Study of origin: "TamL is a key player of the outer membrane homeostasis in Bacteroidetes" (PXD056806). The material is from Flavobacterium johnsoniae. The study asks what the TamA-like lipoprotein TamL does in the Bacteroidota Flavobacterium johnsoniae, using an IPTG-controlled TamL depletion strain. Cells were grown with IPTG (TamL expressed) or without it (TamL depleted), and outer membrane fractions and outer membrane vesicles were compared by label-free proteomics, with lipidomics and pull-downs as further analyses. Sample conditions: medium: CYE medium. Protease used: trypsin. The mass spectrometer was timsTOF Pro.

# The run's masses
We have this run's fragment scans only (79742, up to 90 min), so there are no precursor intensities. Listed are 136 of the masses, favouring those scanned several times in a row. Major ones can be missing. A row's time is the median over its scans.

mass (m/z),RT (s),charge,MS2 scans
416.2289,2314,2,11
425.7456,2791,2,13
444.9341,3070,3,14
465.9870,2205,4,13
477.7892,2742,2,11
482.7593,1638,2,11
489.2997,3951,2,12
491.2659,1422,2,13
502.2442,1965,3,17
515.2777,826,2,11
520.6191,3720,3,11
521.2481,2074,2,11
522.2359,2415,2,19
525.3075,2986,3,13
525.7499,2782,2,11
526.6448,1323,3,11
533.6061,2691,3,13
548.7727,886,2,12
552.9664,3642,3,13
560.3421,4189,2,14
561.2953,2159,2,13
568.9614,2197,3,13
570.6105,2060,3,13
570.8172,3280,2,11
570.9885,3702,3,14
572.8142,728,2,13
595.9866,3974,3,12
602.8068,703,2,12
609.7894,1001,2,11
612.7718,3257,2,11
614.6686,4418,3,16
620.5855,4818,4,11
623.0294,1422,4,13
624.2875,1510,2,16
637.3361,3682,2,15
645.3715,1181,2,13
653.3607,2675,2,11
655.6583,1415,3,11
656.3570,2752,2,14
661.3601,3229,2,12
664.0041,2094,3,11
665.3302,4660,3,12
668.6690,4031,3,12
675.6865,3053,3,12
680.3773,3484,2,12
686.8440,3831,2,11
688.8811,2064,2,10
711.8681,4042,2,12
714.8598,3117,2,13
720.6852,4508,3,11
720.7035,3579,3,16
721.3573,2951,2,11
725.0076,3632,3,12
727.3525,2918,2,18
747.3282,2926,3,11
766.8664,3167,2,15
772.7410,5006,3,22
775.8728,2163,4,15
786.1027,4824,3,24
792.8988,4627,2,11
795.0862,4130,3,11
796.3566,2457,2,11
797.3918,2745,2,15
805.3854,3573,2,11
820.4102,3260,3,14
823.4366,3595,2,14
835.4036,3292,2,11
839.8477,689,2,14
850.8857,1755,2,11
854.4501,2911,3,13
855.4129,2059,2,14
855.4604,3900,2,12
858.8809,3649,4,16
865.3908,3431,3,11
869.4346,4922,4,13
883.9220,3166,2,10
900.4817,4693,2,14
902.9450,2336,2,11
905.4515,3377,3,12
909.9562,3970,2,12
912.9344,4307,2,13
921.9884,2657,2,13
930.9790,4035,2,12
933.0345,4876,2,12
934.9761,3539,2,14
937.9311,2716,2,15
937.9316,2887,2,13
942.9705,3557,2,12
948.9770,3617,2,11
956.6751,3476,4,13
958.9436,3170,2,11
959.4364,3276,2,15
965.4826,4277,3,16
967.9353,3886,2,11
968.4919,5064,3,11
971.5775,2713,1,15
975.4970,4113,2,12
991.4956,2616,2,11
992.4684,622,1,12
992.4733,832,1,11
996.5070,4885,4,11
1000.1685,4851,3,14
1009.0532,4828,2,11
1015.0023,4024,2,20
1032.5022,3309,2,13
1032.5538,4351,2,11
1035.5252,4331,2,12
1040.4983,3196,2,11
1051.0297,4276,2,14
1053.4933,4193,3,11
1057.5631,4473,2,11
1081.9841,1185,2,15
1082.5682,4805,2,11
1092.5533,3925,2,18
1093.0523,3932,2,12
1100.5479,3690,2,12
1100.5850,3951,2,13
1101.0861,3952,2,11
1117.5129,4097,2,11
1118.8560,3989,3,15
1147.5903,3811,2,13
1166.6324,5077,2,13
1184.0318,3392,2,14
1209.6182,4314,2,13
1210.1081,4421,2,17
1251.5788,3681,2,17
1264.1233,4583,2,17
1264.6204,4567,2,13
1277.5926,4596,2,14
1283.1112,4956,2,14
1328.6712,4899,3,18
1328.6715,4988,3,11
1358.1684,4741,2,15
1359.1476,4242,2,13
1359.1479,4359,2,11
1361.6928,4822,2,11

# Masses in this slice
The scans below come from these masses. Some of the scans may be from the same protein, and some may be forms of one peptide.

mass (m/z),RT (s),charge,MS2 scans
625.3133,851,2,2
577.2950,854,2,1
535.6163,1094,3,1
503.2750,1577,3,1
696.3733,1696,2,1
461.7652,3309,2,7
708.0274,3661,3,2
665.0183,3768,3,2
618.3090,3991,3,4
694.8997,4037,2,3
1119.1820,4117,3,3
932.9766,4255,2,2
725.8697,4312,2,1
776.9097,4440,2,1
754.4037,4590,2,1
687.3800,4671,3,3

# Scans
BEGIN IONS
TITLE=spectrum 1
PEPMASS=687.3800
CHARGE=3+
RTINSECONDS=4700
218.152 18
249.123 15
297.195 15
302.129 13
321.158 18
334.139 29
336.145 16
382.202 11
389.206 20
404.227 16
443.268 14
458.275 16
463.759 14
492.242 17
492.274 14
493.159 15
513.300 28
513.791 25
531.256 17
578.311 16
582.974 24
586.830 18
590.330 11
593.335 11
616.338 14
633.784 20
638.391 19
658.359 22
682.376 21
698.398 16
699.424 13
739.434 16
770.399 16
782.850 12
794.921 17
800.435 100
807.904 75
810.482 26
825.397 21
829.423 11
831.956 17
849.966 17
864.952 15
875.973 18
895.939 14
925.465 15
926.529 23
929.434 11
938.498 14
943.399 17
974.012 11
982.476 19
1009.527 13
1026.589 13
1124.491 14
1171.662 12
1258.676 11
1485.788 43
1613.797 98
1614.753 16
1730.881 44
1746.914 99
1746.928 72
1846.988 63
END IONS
Sequences that fit:
  ITVFNGLGSFVDATHIAVAK - near certain
From: Dihydrolipoyl dehydrogenase (Fjoh_2133, A5FI10)
Peaks accounted for:
218.152	y2
443.268	b4-H2O
582.974	y17(3+)
638.391	y6
658.359	y13(2+)
739.434	y7
800.435	y16(2+)
810.482	y8
864.952	y17-H2O(2+)
974.012	y19(2+)
1171.662	y11
1258.676	y12
1485.788	y15
1746.914	y17

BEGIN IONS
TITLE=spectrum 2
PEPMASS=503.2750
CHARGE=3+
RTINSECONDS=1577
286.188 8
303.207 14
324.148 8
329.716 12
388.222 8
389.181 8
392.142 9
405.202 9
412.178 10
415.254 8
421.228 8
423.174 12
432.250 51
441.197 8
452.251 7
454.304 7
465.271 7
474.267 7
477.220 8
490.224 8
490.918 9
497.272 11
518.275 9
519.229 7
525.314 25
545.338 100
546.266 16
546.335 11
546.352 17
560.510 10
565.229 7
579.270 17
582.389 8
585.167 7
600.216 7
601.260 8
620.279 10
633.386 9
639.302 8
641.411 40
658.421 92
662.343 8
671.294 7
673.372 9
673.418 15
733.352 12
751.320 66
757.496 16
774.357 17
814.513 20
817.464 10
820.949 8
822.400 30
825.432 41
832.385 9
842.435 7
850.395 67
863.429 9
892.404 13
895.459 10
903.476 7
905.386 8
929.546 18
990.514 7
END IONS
Sequences that fit:
  INTSYGDILAELAK - toss-up
From: UDP-N-acetylenolpyruvoylglucosamine reductase (murB, A5FNG4), if the peptide is right
Peaks accounted for:
465.271	y9(2+)
497.272	prec-H2O(3+)
579.270	b5
751.320	b7
757.496	y7
929.546	y9

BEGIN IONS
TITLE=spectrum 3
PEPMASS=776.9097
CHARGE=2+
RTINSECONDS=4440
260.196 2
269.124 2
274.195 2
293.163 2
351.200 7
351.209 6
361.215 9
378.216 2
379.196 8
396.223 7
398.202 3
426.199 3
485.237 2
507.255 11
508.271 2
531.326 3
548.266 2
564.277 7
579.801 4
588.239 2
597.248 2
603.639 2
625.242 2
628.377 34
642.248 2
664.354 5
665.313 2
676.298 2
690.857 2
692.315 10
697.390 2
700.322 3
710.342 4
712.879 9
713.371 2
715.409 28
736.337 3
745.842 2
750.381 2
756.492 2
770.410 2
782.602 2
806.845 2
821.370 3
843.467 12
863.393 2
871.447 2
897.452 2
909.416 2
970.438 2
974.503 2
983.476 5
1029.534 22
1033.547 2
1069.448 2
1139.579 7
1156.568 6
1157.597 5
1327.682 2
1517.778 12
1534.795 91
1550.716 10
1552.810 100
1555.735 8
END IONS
Sequences that fit:
  YGNVIYTNPDRIK - very likely
From: Adenylate kinase and related kinase-like protein (Fjoh_3248, A5FEV5)
Peaks accounted for:
260.196	y2
531.326	y4
628.377	y5
710.342	b6
843.467	y7
1552.810	prec

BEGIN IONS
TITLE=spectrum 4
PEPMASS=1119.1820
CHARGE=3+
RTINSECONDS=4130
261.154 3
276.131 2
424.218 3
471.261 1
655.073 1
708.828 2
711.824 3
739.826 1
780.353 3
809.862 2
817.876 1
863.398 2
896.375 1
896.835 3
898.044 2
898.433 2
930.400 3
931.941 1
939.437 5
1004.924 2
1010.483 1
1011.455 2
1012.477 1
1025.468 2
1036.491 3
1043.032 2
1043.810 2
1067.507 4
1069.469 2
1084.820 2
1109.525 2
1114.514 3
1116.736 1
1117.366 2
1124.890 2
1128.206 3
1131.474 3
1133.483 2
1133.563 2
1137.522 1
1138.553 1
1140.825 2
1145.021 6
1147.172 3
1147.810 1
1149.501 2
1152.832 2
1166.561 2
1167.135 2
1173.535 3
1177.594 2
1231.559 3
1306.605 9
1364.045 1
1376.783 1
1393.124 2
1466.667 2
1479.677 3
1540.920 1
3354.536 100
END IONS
Sequences that fit: unknown

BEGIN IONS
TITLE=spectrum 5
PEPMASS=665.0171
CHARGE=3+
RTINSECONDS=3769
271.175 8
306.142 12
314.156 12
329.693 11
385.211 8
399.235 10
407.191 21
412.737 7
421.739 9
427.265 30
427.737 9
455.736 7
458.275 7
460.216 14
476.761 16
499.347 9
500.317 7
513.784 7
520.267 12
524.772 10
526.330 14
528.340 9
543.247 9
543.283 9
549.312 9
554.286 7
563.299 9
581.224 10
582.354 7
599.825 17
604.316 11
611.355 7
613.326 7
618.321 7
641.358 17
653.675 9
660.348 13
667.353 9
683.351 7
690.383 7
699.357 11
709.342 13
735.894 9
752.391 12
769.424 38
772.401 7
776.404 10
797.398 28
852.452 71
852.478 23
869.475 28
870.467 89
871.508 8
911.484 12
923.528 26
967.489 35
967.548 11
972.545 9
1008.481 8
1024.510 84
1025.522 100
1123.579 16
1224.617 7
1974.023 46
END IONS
Sequences that fit:
  KQAVVDQTVGGINYLMEK - near certain
From: Dihydrolipoyl dehydrogenase (Fjoh_2133, A5FI10)
Peaks accounted for:
385.211	b7(2+)
407.191	y3
427.265	b4
455.736	y7(2+)
476.761	b9-NH3(2+)
513.784	b10(2+)
526.330	b5
604.316	y11-NH3(2+)
641.358	b6
683.351	y5
752.391	b7-NH3
769.424	b7
797.398	y6
852.452	b8-H2O
870.467	b8
967.489	y8
1024.510	y9
1025.522	y9+i
1123.579	y10
1224.617	y11

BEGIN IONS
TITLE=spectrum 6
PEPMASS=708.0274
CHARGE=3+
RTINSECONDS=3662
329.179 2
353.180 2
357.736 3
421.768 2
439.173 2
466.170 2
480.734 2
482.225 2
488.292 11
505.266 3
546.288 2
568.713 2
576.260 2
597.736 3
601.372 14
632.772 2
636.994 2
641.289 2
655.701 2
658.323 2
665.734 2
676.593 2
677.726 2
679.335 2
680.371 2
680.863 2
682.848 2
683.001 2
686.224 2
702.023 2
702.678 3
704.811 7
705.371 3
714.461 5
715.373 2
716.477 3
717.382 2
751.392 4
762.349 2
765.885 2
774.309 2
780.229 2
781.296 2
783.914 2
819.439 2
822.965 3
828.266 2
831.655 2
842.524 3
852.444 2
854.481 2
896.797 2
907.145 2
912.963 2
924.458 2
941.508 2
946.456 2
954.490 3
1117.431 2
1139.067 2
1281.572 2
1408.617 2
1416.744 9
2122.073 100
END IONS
Sequences that fit:
  TLNDMRQEYEQLIAKNR - very likely
From: Keratin, type I cytoskeletal 9 (KRT9, P35527, Homo sapiens) (or a close relative), a common contaminant
Peaks accounted for:
329.179	b3
357.736	y6(2+)
421.768	y7(2+)
488.292	y4
576.260	b9(2+)
601.372	y5
702.023	prec-H2O(3+)
704.811	b11(2+)
714.461	y6
842.524	y7
954.490	y15(2+)
1408.617	b11
2122.073	prec

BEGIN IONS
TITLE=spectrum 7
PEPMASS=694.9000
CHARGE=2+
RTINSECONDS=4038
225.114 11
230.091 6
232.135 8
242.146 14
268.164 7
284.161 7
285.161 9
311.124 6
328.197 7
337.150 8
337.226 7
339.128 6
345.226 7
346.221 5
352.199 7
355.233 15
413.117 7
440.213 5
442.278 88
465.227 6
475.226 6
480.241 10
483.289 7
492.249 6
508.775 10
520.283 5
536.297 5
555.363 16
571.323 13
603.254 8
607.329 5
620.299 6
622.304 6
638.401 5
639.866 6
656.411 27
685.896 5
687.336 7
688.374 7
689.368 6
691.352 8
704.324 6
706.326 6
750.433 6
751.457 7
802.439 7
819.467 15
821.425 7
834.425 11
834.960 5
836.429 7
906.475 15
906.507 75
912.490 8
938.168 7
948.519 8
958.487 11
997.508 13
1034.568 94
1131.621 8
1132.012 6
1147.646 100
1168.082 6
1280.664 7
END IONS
Sequences that fit:
  IQIQSYTIPIGR - near certain
From: Two component transcriptional regulator, LytTR family (SAMN05444388_10233, A0A1M5IC98)
Peaks accounted for:
242.146	b2
268.164	int. PIG
328.197	y3-NH3
337.226	b3-H2O
345.226	y3
355.233	b3
442.278	y4
483.289	b4
492.249	int. IQSY
508.775	y9-H2O(2+)
555.363	y5
638.401	y6-H2O
656.411	y6
685.896	prec-H2O(2+)
802.439	y7-NH3
819.467	y7
834.425	b7
906.507	y8
1034.568	y9
1147.646	y10

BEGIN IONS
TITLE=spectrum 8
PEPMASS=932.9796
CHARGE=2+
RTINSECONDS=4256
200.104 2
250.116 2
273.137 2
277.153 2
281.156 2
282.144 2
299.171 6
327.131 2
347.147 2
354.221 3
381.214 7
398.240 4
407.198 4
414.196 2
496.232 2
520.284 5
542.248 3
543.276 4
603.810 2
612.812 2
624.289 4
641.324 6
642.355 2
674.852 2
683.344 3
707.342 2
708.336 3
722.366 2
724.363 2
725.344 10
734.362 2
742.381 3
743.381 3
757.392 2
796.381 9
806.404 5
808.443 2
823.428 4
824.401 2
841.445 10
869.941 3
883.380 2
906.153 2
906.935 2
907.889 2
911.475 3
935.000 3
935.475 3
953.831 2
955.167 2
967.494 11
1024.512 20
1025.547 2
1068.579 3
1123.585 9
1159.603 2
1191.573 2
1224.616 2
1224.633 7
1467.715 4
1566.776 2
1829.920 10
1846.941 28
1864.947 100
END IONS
Relative to scan 5, this peptide measures about 128.08 Da lighter. Shared peaks include that scan's y3, y5, y8, y9, y10 and y11. Shifted by that mass: that scan's b5 to 398.240 (b4 here), b7 to 641.324 (b6 here), b8 to 742.381 (b7 here).
Sequences that fit:
  QAVVDQTVGGINYLMEK - near certain
From: Dihydrolipoyl dehydrogenase (Fjoh_2133, A5FI10)
Peaks accounted for:
200.104	b2
281.156	b3-H2O
282.144	b3-NH3
299.171	b3
381.214	b4-NH3
398.240	b4
407.198	y3
496.232	b5-NH3
520.284	y4
603.810	y11-H2O(2+)
612.812	y11(2+)
624.289	b6-NH3
641.324	b6
683.344	y5
724.363	b7-H2O
725.344	b7-NH3
734.362	y13(2+)
742.381	b7
823.428	b8-H2O
841.445	b8
967.494	y8
1024.512	y9
1068.579	b11
1123.585	y10
1224.633	y11
1467.715	y13
1566.776	y14
1864.947	prec

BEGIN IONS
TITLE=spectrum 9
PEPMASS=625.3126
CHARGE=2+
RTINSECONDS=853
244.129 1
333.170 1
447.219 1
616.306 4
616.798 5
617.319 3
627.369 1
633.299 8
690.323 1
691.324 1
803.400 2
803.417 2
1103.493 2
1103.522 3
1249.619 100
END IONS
Sequences that fit:
  RPYTDGLNADK - very likely
From: Dihydrolipoyl dehydrogenase (Fjoh_2133, A5FI10)
Peaks accounted for:
244.129	y2-H2O
447.219	y4
616.306	prec-H2O(2+)
616.798	prec-NH3(2+)
617.319	y6
633.299	b5
690.323	b6
803.400	b7
1103.522	b10
1249.619	prec

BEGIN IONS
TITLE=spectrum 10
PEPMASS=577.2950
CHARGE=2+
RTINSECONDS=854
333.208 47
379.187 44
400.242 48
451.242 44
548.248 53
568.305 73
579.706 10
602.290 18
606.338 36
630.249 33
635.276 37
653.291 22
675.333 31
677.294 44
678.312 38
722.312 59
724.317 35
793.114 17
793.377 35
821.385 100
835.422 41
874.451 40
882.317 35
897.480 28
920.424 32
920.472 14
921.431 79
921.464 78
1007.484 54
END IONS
Sequences that fit:
  RFEDSSVVSK - near certain
From: tRNA N6-adenosine threonylcarbamoyltransferase (tsaD, A5FB27)
Peaks accounted for:
333.208	y3
548.248	b4
606.338	y6
635.276	b5
722.312	b6
821.385	b7
1007.484	b9

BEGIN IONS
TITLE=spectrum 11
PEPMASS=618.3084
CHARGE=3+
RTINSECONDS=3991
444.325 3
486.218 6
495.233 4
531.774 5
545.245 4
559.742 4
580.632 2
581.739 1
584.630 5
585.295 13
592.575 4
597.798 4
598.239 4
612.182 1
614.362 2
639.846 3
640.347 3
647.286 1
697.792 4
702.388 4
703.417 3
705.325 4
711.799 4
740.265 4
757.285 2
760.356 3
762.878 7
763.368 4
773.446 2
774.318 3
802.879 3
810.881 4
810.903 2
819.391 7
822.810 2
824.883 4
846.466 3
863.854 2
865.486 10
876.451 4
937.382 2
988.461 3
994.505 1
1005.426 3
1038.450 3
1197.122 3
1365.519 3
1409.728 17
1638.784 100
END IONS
Sequences that fit:
  TLNDMRQEYEQ[+0.9840]LIAK - very likely
From: Keratin, type I cytoskeletal 9 (KRT9, P35527, Homo sapiens) (or a close relative), a common contaminant
Peaks accounted for:
444.325	y4
486.218	b8-NH3(2+)
584.630	y14(3+)
639.846	y10(2+)
640.347	y10(2+)+i
705.325	b11(2+)
762.878	y12(2+)
810.881	y13-H2O(2+)
865.486	y7
876.451	y14(2+)
988.461	b8
994.505	y8
1409.728	y11
1638.784	y13

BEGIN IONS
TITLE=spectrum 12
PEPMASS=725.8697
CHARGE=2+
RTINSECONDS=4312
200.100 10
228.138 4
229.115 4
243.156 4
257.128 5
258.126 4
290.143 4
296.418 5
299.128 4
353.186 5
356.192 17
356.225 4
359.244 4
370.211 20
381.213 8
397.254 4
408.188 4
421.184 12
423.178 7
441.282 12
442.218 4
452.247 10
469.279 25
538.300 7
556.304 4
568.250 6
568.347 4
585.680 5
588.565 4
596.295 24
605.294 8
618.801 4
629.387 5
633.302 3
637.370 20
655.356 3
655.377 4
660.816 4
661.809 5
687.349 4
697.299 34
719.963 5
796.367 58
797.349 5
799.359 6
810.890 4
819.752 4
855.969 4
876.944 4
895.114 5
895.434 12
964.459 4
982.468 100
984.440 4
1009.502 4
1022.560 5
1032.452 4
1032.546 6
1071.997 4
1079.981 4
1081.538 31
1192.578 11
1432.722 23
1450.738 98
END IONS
Sequences that fit:
  LGAQVSVVEFMDR - near certain
From: Dihydrolipoyl dehydrogenase (Fjoh_2133, A5FI10)
Peaks accounted for:
290.143	y2
353.186	b4-NH3
356.192	int. GAQV
370.211	b4
421.184	y3
441.282	a5
452.247	b5-NH3
469.279	b5
538.300	b6-H2O
556.304	b6
568.250	y4
596.295	y10-H2O(2+)
605.294	y10(2+)
637.370	b7-H2O
655.377	b7
660.816	y12-NH3(2+)
697.299	y5
796.367	y6
895.434	y7
964.459	y8-H2O
982.468	y8
1081.538	y9
1192.578	y10-NH3
1450.738	prec

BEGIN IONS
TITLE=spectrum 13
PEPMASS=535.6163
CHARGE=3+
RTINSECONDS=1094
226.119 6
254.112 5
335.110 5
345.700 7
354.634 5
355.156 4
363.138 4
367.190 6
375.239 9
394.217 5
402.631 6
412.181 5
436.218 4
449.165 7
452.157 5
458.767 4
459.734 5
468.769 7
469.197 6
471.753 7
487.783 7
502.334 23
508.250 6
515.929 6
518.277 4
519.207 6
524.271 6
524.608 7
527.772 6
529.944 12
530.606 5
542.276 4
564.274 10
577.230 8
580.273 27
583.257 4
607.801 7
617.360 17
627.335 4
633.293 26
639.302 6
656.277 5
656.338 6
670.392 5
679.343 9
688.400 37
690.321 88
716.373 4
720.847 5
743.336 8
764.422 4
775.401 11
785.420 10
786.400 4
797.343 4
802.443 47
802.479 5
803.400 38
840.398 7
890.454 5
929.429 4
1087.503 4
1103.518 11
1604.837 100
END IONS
Relative to scan 9, the neutral mass is about 355.22 Da heavier. Shared peaks include scan 9's b5, b6, b7 and b10. Moved by the same mass: that scan's y4 to 802.443 (y8 here).
Sequences that fit:
  RPYTDGLNADKAGVK - near certain
From: Dihydrolipoyl dehydrogenase (Fjoh_2133, A5FI10)
Peaks accounted for:
502.334	y5
518.277	b4
529.944	prec-NH3(3+)
607.801	b11-NH3(2+)
617.360	y6
633.293	b5
670.392	y7-H2O
688.400	y7
690.321	b6
716.373	y14-NH3(2+)
785.420	y8-NH3
802.443	y8
803.400	b7
1103.518	b10
1604.837	prec

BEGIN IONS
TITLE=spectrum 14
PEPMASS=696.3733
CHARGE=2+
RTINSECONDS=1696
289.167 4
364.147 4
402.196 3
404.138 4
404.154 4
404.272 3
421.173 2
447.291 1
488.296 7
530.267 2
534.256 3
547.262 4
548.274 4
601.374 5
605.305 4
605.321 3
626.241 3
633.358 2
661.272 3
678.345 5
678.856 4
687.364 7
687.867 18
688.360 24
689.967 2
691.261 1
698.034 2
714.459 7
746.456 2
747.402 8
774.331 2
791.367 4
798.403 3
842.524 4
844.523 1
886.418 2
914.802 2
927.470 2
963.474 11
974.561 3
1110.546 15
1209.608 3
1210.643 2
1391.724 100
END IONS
Against scan 6, the neutral mass is about 730.33 Da lighter. Recurring here: scan 6's y4, y5, y6 and y7.
Sequences that fit:
  QEYEQLIAKNR - very likely
From: Keratin, type I cytoskeletal 9 (KRT9, P35527, Homo sapiens) (or a close relative), a common contaminant
Peaks accounted for:
289.167	y2
404.138	b3-NH3
421.173	b3
488.296	y4
534.256	int. YEQL
601.374	y5
687.364	prec-H2O(2+)
687.867	prec-NH3(2+)
714.459	y6
774.331	b6-NH3
791.367	b6
842.524	y7
886.418	b7-H2O
1391.724	prec
Probably mixed in: IAVFSENADTAKK/2 at m/z 697.37, with y4 447.291, y6 633.358, y7 747.402, y9 963.474, y10 1110.546, y11 1209.608

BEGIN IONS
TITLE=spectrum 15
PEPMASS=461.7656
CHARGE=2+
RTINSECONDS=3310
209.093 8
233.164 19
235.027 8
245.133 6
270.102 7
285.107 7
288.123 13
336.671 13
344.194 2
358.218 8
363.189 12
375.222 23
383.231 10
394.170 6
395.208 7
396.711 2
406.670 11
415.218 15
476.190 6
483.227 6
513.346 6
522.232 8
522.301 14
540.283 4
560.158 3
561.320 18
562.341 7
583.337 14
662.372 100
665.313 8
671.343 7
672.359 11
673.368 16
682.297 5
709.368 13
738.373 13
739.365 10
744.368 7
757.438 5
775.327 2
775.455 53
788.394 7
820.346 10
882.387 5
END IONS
Sequences that fit:
  FLTVSLDK - toss-up
  FIKC[+57.0215]INK - long shot
From: Small ribosomal subunit protein bS6 (rpsF, A5FE77), if the peptide is right
Peaks accounted for (best match):
233.164	a2
344.194	b3-H2O
375.222	y3
415.218	int. VSLD
561.320	y5
662.372	y6
757.438	y7-H2O
775.455	y7

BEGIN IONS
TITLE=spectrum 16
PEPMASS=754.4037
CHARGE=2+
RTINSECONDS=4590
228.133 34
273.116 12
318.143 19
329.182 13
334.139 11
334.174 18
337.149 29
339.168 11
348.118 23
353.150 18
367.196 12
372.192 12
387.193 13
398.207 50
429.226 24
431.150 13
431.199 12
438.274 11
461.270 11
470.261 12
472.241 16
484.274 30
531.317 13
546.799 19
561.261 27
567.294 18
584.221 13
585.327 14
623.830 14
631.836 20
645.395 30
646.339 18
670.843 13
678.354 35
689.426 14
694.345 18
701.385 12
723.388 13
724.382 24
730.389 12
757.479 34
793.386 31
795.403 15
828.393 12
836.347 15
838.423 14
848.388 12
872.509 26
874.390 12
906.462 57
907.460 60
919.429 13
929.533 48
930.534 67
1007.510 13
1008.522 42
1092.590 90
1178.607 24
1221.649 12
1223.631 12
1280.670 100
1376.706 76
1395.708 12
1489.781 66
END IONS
Sequences that fit:
  INTSYGDILAELAK - near certain
From: UDP-N-acetylenolpyruvoylglucosamine reductase (murB, A5FNG4)
Peaks accounted for:
228.133	b2
329.182	b3
398.207	b4-H2O
531.317	y5
546.799	y10(2+)
561.261	b5-H2O
631.836	y12-H2O(2+)
757.479	y7
872.509	y8
929.533	y9
1092.590	y10
1280.670	y12
1376.706	y13-H2O
Probably mixed in: LSSTLTLDFGIDAR/2 at m/z 754.90, with y6 678.354, y7 793.386, y8 906.462, y9 1007.510, y11 1221.649, y13 1395.708

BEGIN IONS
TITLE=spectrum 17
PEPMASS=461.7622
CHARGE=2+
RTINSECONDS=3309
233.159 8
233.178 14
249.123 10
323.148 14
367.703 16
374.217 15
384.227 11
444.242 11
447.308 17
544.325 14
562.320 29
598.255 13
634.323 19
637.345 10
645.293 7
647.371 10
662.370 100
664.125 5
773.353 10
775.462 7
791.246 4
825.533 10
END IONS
Sequences that fit:
  FIKC[+57.0215]INK - very likely
From: Two component transcriptional regulator, LytTR family (SAMN05444388_10233, A0A1M5IC98)
Peaks accounted for:
662.370	b5
775.462	y6

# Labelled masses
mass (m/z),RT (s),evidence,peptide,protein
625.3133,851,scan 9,RPYTDGLNADK,Dihydrolipoyl dehydrogenase (A5FI10)
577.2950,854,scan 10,RFEDSSVVSK,tsaD
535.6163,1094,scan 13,RPYTDGLNADKAGVK,Dihydrolipoyl dehydrogenase (A5FI10)
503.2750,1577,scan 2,INTSYGDILAELAK (only a guess),"murB, if the peptide is right"
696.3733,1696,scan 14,QEYEQLIAKNR,"KRT9 of Homo sapiens (or a close relative), a contaminant"
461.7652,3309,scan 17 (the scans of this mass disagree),FIKC[+57.0215]INK,"Two component transcriptional regulator, LytTR family (A0A1M5IC98)"
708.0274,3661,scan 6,TLNDMRQEYEQLIAKNR,"KRT9 of Homo sapiens (or a close relative), a contaminant"
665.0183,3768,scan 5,KQAVVDQTVGGINYLMEK,Dihydrolipoyl dehydrogenase (A5FI10)
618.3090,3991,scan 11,TLNDMRQEYEQ[+0.9840]LIAK,"KRT9 of Homo sapiens (or a close relative), a contaminant"
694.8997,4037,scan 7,IQIQSYTIPIGR,"Two component transcriptional regulator, LytTR family (A0A1M5IC98)"
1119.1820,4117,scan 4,unknown,-
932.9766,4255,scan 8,QAVVDQTVGGINYLMEK,Dihydrolipoyl dehydrogenase (A5FI10)
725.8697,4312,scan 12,LGAQVSVVEFMDR,Dihydrolipoyl dehydrogenase (A5FI10)
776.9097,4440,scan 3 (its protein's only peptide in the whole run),YGNVIYTNPDRIK,Adenylate kinase and related kinase-like protein (A5FEV5) (rests on one peptide)
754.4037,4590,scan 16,INTSYGDILAELAK,murB
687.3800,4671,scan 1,ITVFNGLGSFVDATHIAVAK,Dihydrolipoyl dehydrogenase (A5FI10)

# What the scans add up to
- Scans 1, 5, 8, 9, 12 and 13: 6 peptides of Dihydrolipoyl dehydrogenase (Fjoh_2133, A5FI10). These scans cover residues 88-105, 108-127, 196-208 and 274-288 of its 467 residues.
- Scans 6, 11 and 14: 3 peptides of Keratin, type I cytoskeletal 9 (KRT9, P35527, Homo sapiens), a common contaminant. These scans cover residues 322-338 of its 623 residues.
- Scans 7 and 17: 2 peptides of Two component transcriptional regulator, LytTR family (SAMN05444388_10233, A0A1M5IC98). These scans cover residues 101-107 and 204-215 of its 227 residues.